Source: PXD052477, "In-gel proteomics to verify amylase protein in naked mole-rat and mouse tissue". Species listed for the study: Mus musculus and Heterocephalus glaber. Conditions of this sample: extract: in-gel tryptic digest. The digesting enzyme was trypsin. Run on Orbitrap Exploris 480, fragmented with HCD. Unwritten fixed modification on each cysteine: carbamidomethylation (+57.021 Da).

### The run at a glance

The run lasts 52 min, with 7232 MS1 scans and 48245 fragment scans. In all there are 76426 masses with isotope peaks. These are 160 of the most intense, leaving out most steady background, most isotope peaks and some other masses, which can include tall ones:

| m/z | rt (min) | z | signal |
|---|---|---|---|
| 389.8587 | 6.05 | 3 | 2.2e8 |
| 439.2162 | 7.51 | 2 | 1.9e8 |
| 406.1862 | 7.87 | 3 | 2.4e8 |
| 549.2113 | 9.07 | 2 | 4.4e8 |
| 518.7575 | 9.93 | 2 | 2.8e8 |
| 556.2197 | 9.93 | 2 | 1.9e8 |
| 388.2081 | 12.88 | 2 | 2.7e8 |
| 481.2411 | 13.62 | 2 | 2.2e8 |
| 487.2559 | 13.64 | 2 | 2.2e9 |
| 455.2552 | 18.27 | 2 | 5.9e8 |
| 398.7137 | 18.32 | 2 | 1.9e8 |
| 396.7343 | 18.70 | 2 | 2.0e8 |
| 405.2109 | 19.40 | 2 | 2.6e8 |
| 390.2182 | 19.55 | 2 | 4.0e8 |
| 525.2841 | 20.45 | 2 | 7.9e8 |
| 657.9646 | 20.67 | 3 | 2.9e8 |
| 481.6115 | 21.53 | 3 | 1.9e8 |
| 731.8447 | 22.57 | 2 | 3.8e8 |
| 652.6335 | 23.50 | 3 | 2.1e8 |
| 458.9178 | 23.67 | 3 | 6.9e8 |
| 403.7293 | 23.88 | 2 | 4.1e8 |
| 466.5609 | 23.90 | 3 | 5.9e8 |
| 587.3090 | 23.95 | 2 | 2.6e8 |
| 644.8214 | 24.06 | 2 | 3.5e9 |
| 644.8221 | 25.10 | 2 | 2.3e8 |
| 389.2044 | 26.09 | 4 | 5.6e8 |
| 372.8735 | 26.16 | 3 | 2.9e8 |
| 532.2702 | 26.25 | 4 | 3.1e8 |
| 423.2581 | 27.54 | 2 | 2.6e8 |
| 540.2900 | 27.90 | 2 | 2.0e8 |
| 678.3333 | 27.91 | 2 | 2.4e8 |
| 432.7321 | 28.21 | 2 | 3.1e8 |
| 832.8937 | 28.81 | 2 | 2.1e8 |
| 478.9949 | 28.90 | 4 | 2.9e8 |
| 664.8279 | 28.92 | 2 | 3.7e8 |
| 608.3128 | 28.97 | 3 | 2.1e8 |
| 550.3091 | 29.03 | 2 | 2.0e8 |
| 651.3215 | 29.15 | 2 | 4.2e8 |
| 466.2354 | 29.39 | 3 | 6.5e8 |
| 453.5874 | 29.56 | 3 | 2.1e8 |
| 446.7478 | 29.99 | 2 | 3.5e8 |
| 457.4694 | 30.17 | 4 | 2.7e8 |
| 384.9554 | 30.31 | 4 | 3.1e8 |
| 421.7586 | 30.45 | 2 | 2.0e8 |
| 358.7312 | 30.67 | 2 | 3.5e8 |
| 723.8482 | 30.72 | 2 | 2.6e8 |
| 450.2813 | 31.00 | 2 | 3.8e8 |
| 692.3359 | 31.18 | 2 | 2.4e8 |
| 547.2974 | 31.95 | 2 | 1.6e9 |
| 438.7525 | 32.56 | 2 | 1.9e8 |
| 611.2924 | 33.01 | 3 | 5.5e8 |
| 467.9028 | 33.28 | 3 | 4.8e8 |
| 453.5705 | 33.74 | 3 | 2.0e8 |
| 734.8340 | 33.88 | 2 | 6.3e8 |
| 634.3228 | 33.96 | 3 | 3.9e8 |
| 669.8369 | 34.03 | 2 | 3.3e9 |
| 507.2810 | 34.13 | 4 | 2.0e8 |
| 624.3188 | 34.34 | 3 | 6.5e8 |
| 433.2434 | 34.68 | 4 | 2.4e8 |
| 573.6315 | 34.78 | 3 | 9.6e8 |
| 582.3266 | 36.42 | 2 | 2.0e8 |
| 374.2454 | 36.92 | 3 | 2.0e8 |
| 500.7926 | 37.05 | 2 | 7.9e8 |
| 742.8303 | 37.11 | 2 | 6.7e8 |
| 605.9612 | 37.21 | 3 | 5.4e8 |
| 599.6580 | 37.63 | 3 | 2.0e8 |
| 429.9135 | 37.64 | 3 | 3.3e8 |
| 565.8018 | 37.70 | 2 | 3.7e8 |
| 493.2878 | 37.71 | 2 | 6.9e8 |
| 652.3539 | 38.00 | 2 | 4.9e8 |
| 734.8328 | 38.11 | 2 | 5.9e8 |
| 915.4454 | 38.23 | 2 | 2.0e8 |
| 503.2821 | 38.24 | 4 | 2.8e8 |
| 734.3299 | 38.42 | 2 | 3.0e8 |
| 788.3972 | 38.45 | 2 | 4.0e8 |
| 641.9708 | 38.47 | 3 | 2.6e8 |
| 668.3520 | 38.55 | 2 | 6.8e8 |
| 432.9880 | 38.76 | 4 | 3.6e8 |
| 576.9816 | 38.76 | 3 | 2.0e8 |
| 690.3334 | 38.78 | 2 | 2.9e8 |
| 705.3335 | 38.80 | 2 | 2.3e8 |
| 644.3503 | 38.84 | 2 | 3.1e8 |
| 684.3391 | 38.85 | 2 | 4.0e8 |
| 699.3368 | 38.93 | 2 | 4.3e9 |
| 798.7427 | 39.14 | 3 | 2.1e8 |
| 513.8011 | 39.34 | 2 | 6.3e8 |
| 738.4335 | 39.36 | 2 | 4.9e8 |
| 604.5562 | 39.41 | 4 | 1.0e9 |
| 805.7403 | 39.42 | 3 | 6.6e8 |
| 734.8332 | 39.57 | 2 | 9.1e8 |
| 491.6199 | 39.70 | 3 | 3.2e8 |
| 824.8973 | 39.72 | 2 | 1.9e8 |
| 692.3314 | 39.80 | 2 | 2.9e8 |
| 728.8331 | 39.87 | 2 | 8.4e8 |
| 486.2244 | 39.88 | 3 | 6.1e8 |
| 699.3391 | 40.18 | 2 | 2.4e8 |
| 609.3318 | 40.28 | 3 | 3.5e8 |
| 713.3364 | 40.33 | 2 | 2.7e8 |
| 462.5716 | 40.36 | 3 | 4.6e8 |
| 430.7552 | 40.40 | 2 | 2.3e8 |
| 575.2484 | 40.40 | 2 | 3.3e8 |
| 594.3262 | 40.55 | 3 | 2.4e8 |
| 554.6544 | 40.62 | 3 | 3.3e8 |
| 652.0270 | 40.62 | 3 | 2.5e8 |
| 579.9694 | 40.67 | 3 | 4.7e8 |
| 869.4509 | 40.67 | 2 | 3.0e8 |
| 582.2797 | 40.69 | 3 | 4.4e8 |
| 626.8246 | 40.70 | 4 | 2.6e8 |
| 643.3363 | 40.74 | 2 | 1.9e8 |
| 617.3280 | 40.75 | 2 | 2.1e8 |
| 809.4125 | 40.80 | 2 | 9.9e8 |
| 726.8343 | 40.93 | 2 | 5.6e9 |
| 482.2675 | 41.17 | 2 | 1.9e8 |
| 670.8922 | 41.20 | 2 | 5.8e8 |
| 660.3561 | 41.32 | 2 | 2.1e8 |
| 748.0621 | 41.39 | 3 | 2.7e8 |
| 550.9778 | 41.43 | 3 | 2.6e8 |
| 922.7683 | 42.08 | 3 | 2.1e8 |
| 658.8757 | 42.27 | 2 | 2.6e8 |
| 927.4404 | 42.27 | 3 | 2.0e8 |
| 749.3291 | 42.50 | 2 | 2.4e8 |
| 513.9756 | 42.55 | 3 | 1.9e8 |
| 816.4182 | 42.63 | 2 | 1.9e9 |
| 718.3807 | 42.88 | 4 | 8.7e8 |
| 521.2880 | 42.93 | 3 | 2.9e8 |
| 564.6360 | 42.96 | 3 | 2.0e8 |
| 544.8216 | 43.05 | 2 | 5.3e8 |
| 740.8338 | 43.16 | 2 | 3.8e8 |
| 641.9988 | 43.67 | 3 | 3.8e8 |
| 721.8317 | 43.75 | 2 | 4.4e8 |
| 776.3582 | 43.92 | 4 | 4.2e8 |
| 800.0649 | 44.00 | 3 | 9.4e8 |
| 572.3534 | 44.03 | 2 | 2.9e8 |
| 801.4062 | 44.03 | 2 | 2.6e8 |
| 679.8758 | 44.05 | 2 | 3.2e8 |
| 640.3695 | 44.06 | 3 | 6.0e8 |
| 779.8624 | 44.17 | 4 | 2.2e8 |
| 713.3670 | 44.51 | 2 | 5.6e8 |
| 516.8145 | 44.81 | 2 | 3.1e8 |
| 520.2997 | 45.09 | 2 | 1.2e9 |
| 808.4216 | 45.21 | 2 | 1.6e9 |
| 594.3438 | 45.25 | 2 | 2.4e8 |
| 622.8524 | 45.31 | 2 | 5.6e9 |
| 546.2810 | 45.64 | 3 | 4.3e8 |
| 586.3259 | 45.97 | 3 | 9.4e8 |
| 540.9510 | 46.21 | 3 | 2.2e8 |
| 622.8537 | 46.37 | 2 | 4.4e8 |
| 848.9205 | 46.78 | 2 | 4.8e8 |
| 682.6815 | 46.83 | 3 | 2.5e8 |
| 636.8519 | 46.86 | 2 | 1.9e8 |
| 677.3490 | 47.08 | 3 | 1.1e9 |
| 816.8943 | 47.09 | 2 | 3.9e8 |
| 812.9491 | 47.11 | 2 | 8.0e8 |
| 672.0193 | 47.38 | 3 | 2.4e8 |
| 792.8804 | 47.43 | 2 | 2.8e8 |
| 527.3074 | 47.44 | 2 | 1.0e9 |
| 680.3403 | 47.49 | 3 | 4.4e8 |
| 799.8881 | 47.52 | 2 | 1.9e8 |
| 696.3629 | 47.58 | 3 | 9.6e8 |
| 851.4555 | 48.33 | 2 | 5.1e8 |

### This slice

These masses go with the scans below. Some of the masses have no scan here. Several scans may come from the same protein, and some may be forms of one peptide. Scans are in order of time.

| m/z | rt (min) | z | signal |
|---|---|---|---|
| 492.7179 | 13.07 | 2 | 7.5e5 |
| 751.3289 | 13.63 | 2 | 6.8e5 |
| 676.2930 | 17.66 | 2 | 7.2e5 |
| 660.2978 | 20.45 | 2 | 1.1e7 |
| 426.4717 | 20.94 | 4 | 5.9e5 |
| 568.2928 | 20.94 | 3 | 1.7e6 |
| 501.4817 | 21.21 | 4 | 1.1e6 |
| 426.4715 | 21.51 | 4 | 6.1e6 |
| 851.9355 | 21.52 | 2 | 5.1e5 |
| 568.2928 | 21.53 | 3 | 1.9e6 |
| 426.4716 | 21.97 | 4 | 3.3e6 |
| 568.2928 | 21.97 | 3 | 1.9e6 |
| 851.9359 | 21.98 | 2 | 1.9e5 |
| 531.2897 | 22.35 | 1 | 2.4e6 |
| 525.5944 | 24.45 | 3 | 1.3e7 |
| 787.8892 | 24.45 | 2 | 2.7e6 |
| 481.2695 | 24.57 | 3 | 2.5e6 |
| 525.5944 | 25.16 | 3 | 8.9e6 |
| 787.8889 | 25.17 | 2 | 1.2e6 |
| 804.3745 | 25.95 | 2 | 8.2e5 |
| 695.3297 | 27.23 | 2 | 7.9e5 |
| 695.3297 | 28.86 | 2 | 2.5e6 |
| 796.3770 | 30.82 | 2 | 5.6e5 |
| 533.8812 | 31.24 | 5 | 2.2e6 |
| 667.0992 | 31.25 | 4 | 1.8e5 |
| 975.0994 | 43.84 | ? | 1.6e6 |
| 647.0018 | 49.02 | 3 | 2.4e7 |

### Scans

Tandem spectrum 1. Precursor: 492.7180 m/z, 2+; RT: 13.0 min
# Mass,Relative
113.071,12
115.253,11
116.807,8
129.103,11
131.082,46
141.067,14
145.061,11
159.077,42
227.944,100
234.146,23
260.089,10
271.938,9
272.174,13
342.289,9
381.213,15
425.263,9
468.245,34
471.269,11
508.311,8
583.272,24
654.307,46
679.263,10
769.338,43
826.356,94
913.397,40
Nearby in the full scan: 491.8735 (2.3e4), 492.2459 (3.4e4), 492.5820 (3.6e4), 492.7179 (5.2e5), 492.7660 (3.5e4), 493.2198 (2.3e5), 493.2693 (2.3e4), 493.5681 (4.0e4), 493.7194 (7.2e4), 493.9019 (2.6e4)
Annotation: 129.103 = y1-18; 131.082 = a2; 141.067 = b2-18; 145.061 = int(SG); 159.077 = b2; 234.146 = y2; 260.089 = int(SGD); 381.213 = y3; 468.245 = y4; 583.272 = y5; 654.307 = y6; 769.338 = y7; 826.356 = y8; 913.397 = y9
Call: ASGDADSFSK
Probability correct: 0.99
Close rivals: none

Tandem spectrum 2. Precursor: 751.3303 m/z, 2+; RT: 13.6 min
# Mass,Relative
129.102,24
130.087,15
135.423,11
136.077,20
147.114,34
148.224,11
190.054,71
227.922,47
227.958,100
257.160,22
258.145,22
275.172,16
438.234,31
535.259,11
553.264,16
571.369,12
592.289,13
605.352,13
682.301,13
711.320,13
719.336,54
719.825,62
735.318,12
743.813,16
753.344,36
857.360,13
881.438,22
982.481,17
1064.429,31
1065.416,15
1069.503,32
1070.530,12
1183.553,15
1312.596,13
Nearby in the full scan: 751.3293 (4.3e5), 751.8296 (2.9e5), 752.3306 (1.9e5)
Annotation: 129.102 = y1-18; 130.087 = y1-17; 136.077 = imm. Y; 147.114 = y1; 190.054 = b1; 257.160 = y2-18; 258.145 = y2-17; 275.172 = y2; 438.234 = y3; 535.259 = y9^2; 553.264 = y4; 592.289 = y10^2; 682.301 = y5; 735.318 = y6-18; 753.344 = y6; 881.438 = y7; 982.481 = y8; 1064.429 = b9; 1069.503 = y9; 1183.553 = y10; 1312.596 = y11
Call: (ac)-M(ox)ENSTKAEDYQK
Probability correct: 0.99
Close rivals: none

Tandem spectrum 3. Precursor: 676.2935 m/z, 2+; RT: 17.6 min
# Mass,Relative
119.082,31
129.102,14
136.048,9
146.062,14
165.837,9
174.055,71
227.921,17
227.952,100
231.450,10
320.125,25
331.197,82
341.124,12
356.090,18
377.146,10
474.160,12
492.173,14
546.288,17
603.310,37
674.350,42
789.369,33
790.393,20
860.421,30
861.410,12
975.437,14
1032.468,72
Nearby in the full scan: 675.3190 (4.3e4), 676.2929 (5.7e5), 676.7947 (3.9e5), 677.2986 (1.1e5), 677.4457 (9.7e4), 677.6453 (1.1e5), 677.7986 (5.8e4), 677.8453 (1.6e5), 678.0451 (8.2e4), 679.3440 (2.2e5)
Annotation: 129.102 = y1-18; 320.125 = b2; 331.197 = y3; 377.146 = b3; 474.160 = b4-18; 492.173 = b4; 546.288 = y6; 603.310 = y7; 674.350 = y8; 789.369 = y9; 860.421 = y10; 975.437 = y11; 1032.468 = y12
Call: TW(diox)GDADAGGGTPSK
Probability correct: 0.90
Close rivals: none

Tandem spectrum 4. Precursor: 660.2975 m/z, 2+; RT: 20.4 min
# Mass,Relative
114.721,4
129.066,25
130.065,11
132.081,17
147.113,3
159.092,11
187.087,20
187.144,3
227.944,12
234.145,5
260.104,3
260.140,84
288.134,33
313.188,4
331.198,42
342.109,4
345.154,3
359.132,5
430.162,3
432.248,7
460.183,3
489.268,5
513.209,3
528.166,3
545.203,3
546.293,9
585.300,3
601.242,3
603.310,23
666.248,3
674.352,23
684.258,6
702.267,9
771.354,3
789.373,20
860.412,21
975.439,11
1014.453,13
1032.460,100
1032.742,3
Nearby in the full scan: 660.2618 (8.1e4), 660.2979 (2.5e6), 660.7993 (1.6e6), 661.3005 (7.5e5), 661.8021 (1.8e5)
Relative to scan 3, the neutral mass is about 31.99 Da lighter. The peaks in common include scan 3's y3, y6, y7, y8, y9, y10, y11 and y12. Moved by the same mass: that scan's b2 to 288.134, b3 to 345.154, b4 to 460.183.
Annotation: 129.066 = int(AG); 147.113 = y1; 159.092 = imm. W; 234.145 = y2; 260.140 = a2; 288.134 = b2; 313.188 = y3-18; 331.198 = y3; 345.154 = b3; 359.132 = int(WGD); 432.248 = y4; 460.183 = b4; 489.268 = y5; 513.209 = b5-18; 546.293 = y6; 585.300 = y7-18; 603.310 = y7; 674.352 = y8; 789.373 = y9; 860.412 = y10; 975.439 = y11; 1014.453 = y12-18; 1032.460 = y12
Call: TWGDADAGGGTPSK
Probability correct: 0.99
Close rivals: none

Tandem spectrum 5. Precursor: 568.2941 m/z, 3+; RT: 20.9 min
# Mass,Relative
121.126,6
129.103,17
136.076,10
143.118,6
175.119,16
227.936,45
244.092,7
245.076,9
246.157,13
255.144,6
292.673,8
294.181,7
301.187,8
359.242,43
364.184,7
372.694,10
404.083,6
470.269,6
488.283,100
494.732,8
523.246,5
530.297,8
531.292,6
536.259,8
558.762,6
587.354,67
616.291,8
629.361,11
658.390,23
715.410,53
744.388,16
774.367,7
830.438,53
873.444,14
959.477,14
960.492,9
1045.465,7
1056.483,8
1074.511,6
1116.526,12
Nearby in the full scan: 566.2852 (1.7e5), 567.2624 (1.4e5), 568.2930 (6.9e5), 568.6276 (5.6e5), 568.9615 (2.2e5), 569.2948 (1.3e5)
Annotation: 175.119 = y1; 244.092 = int(N(deam)GA); 245.076 = int(DE); 246.157 = y2; 294.181 = y5^2; 359.242 = y3; 364.184 = b7-17^2; 372.694 = b7^2; 470.269 = y4-18; 488.283 = y4; 494.732 = b9^2; 523.246 = b10^2; 530.297 = b5; 558.762 = b11^2; 587.354 = y5; 629.361 = b6; 658.390 = y6; 715.410 = y7; 744.388 = b7; 830.438 = y8; 873.444 = b8; 959.477 = y9; 1045.465 = b10; 1056.483 = y10-18; 1074.511 = y10; 1116.526 = b11
Call: KGKSEVDEN(deam)GAVEIAR
Probability correct: 0.99
Close rivals: none

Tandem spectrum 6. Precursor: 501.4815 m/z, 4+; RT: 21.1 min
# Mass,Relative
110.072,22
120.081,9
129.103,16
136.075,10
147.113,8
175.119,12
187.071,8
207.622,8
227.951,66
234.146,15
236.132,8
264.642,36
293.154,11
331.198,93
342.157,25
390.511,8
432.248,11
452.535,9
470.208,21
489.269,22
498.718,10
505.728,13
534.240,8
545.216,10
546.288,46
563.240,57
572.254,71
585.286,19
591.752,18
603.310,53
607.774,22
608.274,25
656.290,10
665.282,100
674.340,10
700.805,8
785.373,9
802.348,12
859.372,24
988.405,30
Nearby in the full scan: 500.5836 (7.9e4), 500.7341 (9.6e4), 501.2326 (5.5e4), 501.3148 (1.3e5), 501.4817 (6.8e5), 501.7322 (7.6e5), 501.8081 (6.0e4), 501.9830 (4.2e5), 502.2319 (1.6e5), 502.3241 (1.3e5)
Compared with scan 4, the neutral mass is about 683.32 Da heavier. The peaks in common include scan 4's y1, y2, y3, y4, y5, y6, y7 and y8.
Annotation: 110.072 = imm. H; 120.081 = imm. F; 129.103 = y1-18; 147.113 = y1; 187.071 = int(EG); 207.622 = y4-18^2; 234.146 = y2; 236.132 = y5-18^2; 264.642 = y6-18^2; 293.154 = y7-18^2; 331.198 = y3; 342.157 = b3; 432.248 = y4; 489.269 = y5; 505.728 = b9-18^2; 546.288 = y6; 563.240 = b10-18^2; 572.254 = b10^2; 603.310 = y7; 607.774 = b11^2; 608.274 = b11^2 13C; 656.290 = b12-18^2; 665.282 = b12^2; 674.340 = y8; 700.805 = b13^2; 785.373 = b7
Call: FGHEGRTWGDADAGGGTPSK
Probability correct: 0.99
Close rivals: none

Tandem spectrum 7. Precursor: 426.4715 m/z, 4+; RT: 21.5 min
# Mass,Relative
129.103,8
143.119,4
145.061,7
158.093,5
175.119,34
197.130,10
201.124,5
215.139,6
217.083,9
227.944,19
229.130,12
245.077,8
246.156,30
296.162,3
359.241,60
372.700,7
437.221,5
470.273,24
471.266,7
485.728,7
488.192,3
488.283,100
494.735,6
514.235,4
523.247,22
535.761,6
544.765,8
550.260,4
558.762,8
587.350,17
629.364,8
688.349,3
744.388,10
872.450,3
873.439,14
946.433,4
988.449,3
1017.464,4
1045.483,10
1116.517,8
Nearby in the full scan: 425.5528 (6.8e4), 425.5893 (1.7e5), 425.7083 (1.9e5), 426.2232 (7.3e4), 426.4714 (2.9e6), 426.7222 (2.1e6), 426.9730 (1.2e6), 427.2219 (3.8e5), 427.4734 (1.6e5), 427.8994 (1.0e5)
The same neutral mass as scan 5, in a different charge state. Recurring here: that scan's b10^2, b11, b11^2, y1, y2, y3, y4 and y5.
Annotation: 158.093 = y1-17; 175.119 = y1; 217.083 = int(SE); 229.130 = y2-17; 245.077 = int(DE); 246.156 = y2; 359.241 = y3; 372.700 = b7^2; 437.221 = b8^2; 470.273 = y4-18; 485.728 = b9-18^2; 488.283 = y4; 494.735 = b9^2; 514.235 = b10-18^2; 523.247 = b10^2; 550.260 = b11-17^2; 558.762 = b11^2; 587.350 = y5; 629.364 = b6; 744.388 = b7; 873.439 = b8; 988.449 = b9; 1045.483 = b10; 1116.517 = b11
Call: KGKSEVDEN(deam)GAVEIAR
Probability correct: 0.98
Close rivals: none

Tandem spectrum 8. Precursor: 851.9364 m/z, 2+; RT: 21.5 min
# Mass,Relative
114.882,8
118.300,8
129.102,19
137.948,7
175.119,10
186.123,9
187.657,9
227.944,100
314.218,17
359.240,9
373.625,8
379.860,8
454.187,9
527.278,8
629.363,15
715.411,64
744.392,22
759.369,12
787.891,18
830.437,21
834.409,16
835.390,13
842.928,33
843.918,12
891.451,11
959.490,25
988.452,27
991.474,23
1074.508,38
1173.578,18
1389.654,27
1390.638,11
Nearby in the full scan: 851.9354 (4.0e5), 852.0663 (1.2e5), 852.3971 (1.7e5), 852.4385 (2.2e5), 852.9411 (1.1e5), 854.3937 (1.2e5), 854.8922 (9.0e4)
The same neutral mass as scan 7, at another charge and at about the same time. The peaks in common include scan 7's b6, b7, b9, y1 and y3.
Annotation: 175.119 = y1; 186.123 = b2; 314.218 = b3; 359.240 = y3; 629.363 = b6; 715.411 = y7; 744.392 = b7; 759.369 = y14^2; 787.891 = y15^2; 830.437 = y8; 842.928 = p-18^2; 959.490 = y9; 988.452 = b9; 1074.508 = y10; 1173.578 = y11; 1389.654 = y13
Call: KGKSEVDEN(deam)GAVEIAR
Probability correct: 0.99
Close rivals: none

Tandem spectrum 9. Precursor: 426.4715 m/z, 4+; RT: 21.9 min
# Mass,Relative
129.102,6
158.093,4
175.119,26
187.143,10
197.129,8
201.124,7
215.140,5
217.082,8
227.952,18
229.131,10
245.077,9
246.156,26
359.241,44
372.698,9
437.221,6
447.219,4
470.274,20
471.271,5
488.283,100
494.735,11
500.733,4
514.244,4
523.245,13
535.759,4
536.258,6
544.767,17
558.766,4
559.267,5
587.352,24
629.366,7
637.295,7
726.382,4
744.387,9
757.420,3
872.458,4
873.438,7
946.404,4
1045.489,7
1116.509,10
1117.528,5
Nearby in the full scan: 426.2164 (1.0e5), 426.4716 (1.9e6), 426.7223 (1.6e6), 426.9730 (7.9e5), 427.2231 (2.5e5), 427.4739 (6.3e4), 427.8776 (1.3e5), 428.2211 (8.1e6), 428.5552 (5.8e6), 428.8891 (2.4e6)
Same precursor as scan 7 and at about the same time. Shared peaks include that scan's b10^2, b11, b11^2, y1, y2, y3, y4 and y5.
Annotation: 158.093 = y1-17; 175.119 = y1; 217.082 = int(SE); 229.131 = y2-17; 245.077 = int(DE); 246.156 = y2; 359.241 = y3; 372.698 = b7^2; 437.221 = b8^2; 470.274 = y4-18; 488.283 = y4; 494.735 = b9^2; 514.244 = b10-18^2; 523.245 = b10^2; 558.766 = b11^2; 559.267 = b11^2 13C; 587.352 = y5; 629.366 = b6; 726.382 = b7-18; 744.387 = b7; 873.438 = b8; 1045.489 = b10; 1116.509 = b11
Call: KGKSEVDEN(deam)GAVEIAR
Probability correct: 0.98
Close rivals: none

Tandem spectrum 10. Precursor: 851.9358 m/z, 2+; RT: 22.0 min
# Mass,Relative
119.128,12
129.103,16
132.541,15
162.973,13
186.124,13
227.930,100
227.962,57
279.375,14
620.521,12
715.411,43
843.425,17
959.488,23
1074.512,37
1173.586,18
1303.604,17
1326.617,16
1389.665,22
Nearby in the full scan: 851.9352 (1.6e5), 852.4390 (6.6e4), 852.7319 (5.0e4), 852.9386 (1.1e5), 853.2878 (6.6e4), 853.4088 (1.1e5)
The same precursor as scan 8 and at about the same time. The peaks in common include scan 8's b2, y7, y9, y10, y11 and y13.
Annotation: 186.124 = b2; 715.411 = y7; 843.425 = p-17^2; 959.488 = y9; 1074.512 = y10; 1173.586 = y11; 1326.617 = b13-18; 1389.665 = y13
Call: KGKSEVDEN(deam)GAVEIAR
Probability correct: 0.90
Close rivals: none

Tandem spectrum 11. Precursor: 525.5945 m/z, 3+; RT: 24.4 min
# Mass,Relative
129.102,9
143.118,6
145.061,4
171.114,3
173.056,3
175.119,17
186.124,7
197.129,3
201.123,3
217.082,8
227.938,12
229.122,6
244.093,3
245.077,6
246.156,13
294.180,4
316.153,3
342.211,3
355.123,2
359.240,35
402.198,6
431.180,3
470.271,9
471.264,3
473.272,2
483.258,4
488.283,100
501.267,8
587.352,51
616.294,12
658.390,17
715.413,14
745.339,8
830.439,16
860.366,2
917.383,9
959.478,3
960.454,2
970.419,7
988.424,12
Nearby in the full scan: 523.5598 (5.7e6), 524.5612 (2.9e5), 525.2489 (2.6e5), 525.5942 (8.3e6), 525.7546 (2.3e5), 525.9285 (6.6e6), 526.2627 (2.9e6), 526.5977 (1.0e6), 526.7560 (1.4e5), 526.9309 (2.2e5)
Relative to scan 7, the neutral mass is about 128.10 Da lighter. Recurring here: scan 7's y1, y2, y3, y4 and y5. Shifted by that mass: that scan's b6 to 501.267 (b5 here), b7 to 616.294 (b6 here), b8 to 745.339 (b7 here), b9 to 860.366 (b8 here), b10 to 917.383 (b9 here).
Annotation: 143.118 = int(AV-28); 145.061 = int(N(deam)G-28); 171.114 = int(AV); 173.056 = int(N(deam)G); 175.119 = y1; 186.124 = b2; 217.082 = int(SE); 244.093 = int(N(deam)GA); 245.077 = int(DE); 246.156 = y2; 294.180 = y5^2; 316.153 = int(SEV); 342.211 = y3-17; 359.240 = y3; 402.198 = b4; 431.180 = int(SEVD); 470.271 = y4-18; 473.272 = a5; 483.258 = b5-18; 488.283 = y4; 501.267 = b5; 587.352 = y5; 616.294 = b6; 658.390 = y6; 715.413 = y7; 745.339 = b7; 830.439 = y8; 860.366 = b8; 917.383 = b9; 959.478 = y9; 970.419 = b10-18; 988.424 = b10
Call: GKSEVDEN(deam)GAVEIAR
Probability correct: 0.98
Close rivals: none

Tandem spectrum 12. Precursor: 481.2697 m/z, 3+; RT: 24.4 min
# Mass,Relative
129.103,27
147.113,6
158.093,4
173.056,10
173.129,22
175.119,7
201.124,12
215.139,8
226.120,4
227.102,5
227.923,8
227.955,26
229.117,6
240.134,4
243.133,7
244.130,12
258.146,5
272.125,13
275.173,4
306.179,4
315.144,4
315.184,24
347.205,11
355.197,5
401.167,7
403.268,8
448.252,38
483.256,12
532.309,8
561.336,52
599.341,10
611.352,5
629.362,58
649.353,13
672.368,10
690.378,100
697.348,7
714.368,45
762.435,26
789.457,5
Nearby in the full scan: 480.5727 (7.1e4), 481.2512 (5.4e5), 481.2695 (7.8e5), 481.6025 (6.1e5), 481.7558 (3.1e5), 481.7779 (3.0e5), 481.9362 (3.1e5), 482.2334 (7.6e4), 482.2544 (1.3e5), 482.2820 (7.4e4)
Annotation: 129.103 = y1-18; 147.113 = y1; 258.146 = y2-17; 275.173 = y2; 306.179 = y5-18^2; 315.184 = y5^2; 355.197 = int(PEK); 403.268 = y3; 483.256 = int(PEKQ); 532.309 = y4; 599.341 = b5; 611.352 = y5-18; 629.362 = y5; 697.348 = b6-17; 714.368 = b6
Call: KLELDDVPEKQK
Probability correct: 0.99
Close rivals: none

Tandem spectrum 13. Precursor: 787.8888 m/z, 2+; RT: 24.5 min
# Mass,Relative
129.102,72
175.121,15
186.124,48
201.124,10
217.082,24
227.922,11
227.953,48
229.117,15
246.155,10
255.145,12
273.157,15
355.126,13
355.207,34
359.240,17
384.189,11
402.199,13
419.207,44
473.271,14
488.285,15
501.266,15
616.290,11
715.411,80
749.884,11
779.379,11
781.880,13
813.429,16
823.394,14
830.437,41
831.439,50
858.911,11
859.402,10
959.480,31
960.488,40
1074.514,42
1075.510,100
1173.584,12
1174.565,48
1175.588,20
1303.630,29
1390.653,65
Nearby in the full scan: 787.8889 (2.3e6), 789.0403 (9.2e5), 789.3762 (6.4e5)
Same neutral mass as scan 11, in a different charge state and at about the same time. Shared peaks include that scan's b6, y1, y2, y3, y4, y7, y8 and y9.
Annotation: 175.121 = y1; 186.124 = b2; 246.155 = y2; 255.145 = b3-18; 273.157 = b3; 359.240 = y3; 384.189 = b4-18; 402.199 = b4; 473.271 = a5; 488.285 = y4; 501.266 = b5; 616.290 = b6; 715.411 = y7; 779.379 = p-17^2; 830.437 = y8; 959.480 = y9; 1074.514 = y10; 1173.584 = y11
Call: GKSEVDEN(deam)GAVEIAR
Probability correct: 0.99
Close rivals: none

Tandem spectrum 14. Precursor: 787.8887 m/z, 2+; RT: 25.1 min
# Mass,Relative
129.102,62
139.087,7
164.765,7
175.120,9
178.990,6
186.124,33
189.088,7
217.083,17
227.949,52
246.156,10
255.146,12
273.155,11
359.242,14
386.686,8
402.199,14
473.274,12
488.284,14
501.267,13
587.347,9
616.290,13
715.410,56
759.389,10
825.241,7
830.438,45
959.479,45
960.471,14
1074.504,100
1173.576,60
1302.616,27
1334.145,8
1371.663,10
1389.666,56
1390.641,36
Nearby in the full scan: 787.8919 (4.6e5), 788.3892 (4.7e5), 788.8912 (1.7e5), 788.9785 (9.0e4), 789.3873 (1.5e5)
The same precursor as scan 13. Shared peaks include that scan's y2, y3, y4, y7, y8, y9, y10 and y11.
Annotation: 175.120 = y1; 186.124 = b2; 189.088 = int(SE-28); 217.083 = int(SE); 246.156 = y2; 255.146 = b3-18; 273.155 = b3; 359.242 = y3; 402.199 = b4; 473.274 = a5; 488.284 = y4; 501.267 = b5; 587.347 = y5; 616.290 = b6; 715.410 = y7; 830.438 = y8; 959.479 = y9; 1074.504 = y10; 1173.576 = y11; 1302.616 = y12
Call: GKSEVDEN(deam)GAVEIAR
Probability correct: 0.99
Close rivals: none

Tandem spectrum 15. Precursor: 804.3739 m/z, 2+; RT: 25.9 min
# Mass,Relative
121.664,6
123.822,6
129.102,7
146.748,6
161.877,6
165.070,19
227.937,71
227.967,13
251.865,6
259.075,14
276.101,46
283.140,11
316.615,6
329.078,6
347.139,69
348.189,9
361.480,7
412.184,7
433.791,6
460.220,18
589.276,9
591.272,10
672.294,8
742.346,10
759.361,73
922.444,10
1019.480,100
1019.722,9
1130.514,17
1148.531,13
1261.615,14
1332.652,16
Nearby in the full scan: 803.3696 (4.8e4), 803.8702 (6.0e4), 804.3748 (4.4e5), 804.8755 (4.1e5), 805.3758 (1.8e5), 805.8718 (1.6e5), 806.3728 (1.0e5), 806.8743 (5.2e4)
Annotation: 129.102 = y1-18; 259.075 = b2-17; 276.101 = b2; 283.140 = b3-64; 347.139 = b3; 348.189 = y3; 412.184 = int(PANE); 460.220 = b4; 589.276 = b5; 591.272 = y5; 742.346 = y7-17; 759.361 = y7; 922.444 = y8; 1019.480 = y9; 1130.514 = y10-18; 1148.531 = y10; 1261.615 = y11; 1332.652 = y12
Call: M(ox)QALEPYPANENSK
Probability correct: 0.99
Close rivals: none

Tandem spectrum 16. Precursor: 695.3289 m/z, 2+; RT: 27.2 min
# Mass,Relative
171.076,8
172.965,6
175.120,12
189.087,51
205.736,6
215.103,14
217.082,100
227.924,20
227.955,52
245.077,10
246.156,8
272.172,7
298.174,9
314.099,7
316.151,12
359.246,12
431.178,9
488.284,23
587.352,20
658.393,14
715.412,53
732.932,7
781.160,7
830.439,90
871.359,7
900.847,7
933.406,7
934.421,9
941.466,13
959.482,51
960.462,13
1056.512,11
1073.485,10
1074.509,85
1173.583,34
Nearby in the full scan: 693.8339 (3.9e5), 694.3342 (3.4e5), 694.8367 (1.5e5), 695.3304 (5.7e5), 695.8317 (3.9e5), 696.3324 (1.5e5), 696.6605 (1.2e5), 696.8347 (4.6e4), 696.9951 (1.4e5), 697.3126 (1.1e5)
Compared with scan 11, this peptide measures about 185.12 Da lighter. The peaks in common include scan 11's y1, y2, y4, y5, y6, y7, y8 and y9. Shifted by that mass: that scan's b4 to 217.082 (b2 here), b5 to 316.151 (b3 here), b6 to 431.178 (b4 here).
Annotation: 175.120 = y1; 189.087 = a2; 215.103 = int(VD); 217.082 = b2; 245.077 = int(DE); 246.156 = y2; 316.151 = b3; 431.178 = b4; 488.284 = y4; 587.352 = y5; 658.393 = y6; 715.412 = y7; 830.439 = y8; 941.466 = y9-18; 959.482 = y9; 1074.509 = y10; 1173.583 = y11
Call: SEVDEN(deam)GAVEIAR
Probability correct: 0.99
Close rivals: none

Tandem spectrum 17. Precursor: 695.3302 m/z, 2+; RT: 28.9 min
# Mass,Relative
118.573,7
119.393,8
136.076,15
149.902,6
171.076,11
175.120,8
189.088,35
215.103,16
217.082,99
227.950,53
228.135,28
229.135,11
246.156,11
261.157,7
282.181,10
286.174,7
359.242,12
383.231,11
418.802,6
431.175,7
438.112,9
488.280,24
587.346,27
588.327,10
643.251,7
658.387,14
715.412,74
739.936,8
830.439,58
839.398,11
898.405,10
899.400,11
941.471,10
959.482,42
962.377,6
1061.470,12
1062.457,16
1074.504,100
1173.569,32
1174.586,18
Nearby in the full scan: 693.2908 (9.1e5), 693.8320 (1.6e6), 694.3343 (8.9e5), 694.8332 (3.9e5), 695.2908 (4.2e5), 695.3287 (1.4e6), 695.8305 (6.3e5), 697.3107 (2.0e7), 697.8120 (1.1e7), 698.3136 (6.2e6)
The same precursor as scan 16, but 2 min later. The peaks in common include scan 16's y4, y5, y6, y7, y8, y9, y10 and y11.
Annotation: 175.120 = y1; 189.088 = a2; 215.103 = int(VD); 217.082 = b2; 228.135 = int(GAV); 246.156 = y2; 359.242 = y3; 431.175 = b4; 488.280 = y4; 587.346 = y5; 658.387 = y6; 715.412 = y7; 830.439 = y8; 941.471 = y9-18; 959.482 = y9; 1074.504 = y10; 1173.569 = y11
Call: SEVDEN(deam)GAVEIAR
Probability correct: 0.99
Close rivals: none

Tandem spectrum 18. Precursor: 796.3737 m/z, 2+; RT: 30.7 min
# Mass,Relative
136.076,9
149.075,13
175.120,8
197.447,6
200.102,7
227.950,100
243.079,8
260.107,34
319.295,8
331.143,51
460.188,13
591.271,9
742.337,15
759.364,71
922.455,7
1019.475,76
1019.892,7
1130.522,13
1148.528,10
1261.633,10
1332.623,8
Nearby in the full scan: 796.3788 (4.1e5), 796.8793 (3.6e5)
Compared with scan 15, the neutral mass is about 16.00 Da lighter. The peaks in common include scan 15's y5, y7, y9, y10 and y12. Moved by the same mass: scan 15's b2 to 260.107, b3 to 331.143.
Annotation: 136.076 = imm. Y; 200.102 = int(QA); 243.079 = b2-17; 260.107 = b2; 331.143 = b3; 591.271 = y5; 742.337 = y7-17; 759.364 = y7; 1019.475 = y9; 1130.522 = y10-18; 1148.528 = y10; 1332.623 = y12
Call: MQALEPYPANENSK
Probability correct: 0.90
Close rivals: none

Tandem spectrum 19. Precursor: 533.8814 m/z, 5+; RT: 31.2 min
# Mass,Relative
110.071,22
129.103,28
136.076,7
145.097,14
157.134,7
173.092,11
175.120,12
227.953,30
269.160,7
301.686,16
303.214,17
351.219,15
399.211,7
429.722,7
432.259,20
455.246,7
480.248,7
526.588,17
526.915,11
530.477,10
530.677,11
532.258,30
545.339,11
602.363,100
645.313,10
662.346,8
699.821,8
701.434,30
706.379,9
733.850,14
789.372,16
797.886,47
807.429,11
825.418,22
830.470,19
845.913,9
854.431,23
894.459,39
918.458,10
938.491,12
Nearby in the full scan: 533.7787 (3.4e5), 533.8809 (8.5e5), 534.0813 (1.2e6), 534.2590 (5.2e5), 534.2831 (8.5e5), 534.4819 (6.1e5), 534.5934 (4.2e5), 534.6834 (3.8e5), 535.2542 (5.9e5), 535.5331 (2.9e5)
Annotation: 110.071 = imm. H; 136.076 = imm. Y; 175.120 = y1; 301.686 = y5^2; 303.214 = y2; 351.219 = y6^2; 432.259 = y3; 455.246 = b9^2; 530.477 = p-17^5; 530.677 = p-17^5 13C; 532.258 = b15^3; 545.339 = y4; 602.363 = y5; 701.434 = y6; 789.372 = b15-17^2; 797.886 = b15^2; 830.470 = y7; 845.913 = b16-17^2; 854.431 = b16^2; 918.458 = b17^2
Call: KLEGHSSAVAAHYNELQEVGLEKR
Probability correct: 0.90
Close rivals: none

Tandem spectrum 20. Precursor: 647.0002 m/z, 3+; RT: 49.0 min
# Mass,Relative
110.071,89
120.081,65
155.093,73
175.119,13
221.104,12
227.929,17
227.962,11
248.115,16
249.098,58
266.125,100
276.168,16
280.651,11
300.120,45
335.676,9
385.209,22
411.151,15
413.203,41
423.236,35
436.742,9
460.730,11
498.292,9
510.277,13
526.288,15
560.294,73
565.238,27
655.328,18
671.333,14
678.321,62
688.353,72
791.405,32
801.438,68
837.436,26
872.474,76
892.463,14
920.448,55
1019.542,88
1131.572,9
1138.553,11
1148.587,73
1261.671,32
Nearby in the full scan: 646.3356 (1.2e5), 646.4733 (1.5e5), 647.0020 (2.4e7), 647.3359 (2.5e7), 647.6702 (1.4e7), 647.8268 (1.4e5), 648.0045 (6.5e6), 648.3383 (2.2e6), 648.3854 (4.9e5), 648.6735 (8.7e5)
Annotation: 110.071 = imm. H; 120.081 = imm. F; 175.119 = y1; 248.115 = b2-18; 249.098 = b2-17; 266.125 = b2; 276.168 = y2; 280.651 = y4^2; 300.120 = int(PSD); 335.676 = y5-18^2; 413.203 = int(PSDL); 423.236 = y3; 436.742 = y7^2; 460.730 = b8^2; 510.277 = y8^2; 526.288 = int(PSDLL); 560.294 = y4; 565.238 = b5; 655.328 = int(PSDLLE); 671.333 = y5-17; 678.321 = b6; 688.353 = y5; 791.405 = b7; 801.438 = y6; 837.436 = y14^2; 872.474 = y7; 892.463 = y15-18^2; 920.448 = b8; 1019.542 = y8; 1138.553 = b10; 1148.587 = y9; 1261.671 = y10
Call: HQPSDLLEFALQHFTR
Probability correct: 0.99
Close rivals: none

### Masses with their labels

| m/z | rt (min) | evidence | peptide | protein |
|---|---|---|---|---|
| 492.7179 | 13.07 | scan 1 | ASGDADSFSK | Rnmt |
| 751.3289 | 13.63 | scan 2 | (ac)-M(ox)ENSTKAEDYQK | Rnmt |
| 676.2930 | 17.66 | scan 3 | TW(diox)GDADAGGGTPSK | PRKAR2B |
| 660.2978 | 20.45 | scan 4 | TWGDADAGGGTPSK | PRKAR2B |
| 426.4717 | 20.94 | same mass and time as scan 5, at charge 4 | KGKSEVDEN(deam)GAVEIAR | PRKAR2B |
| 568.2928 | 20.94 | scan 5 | KGKSEVDEN(deam)GAVEIAR | PRKAR2B |
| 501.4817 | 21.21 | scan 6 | FGHEGRTWGDADAGGGTPSK | PRKAR2B |
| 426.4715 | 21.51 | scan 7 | KGKSEVDEN(deam)GAVEIAR | PRKAR2B |
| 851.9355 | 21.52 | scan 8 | KGKSEVDEN(deam)GAVEIAR | PRKAR2B |
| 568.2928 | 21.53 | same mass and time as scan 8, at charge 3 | KGKSEVDEN(deam)GAVEIAR | PRKAR2B |
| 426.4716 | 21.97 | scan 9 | KGKSEVDEN(deam)GAVEIAR | PRKAR2B |
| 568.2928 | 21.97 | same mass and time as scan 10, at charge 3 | KGKSEVDEN(deam)GAVEIAR | PRKAR2B |
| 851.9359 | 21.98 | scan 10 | KGKSEVDEN(deam)GAVEIAR | PRKAR2B |
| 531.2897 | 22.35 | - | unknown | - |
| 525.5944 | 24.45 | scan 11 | GKSEVDEN(deam)GAVEIAR | PRKAR2B |
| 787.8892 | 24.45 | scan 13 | GKSEVDEN(deam)GAVEIAR | PRKAR2B |
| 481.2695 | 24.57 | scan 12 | KLELDDVPEKQK | Rnmt |
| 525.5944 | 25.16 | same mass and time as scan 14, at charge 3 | GKSEVDEN(deam)GAVEIAR | PRKAR2B |
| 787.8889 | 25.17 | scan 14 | GKSEVDEN(deam)GAVEIAR | PRKAR2B |
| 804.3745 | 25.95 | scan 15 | M(ox)QALEPYPANENSK | Rnmt |
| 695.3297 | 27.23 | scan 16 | SEVDEN(deam)GAVEIAR | PRKAR2B |
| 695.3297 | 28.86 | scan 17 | SEVDEN(deam)GAVEIAR | PRKAR2B |
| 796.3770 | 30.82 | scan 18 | MQALEPYPANENSK | Rnmt |
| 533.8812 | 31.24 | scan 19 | KLEGHSSAVAAHYNELQEVGLEKR | Rnmt |
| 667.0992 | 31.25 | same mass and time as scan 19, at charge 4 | KLEGHSSAVAAHYNELQEVGLEKR | Rnmt |
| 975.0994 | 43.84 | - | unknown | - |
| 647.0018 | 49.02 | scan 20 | HQPSDLLEFALQHFTR | PRKAR2B |

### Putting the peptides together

- Scans 1, 2, 12, 15, 18 and 19: 5 peptides of Melanocortin receptor 5 (Rnmt, A0AAX6TJA2, Heterocephalus glaber). These scans cover residues 1-12, 92-101, 122-157 and 408-421 of its 863 residues.
- Scans 3, 4, 5, 6, 7, 8, 9, 10, 11, 13, 14, 16, 17 and 20: 6 peptides of cAMP-dependent protein kinase type II-beta regulatory subunit (PRKAR2B, G5C2D5, Heterocephalus glaber). These scans cover residues 23-38, 51-70 and 327-342 of its 417 residues.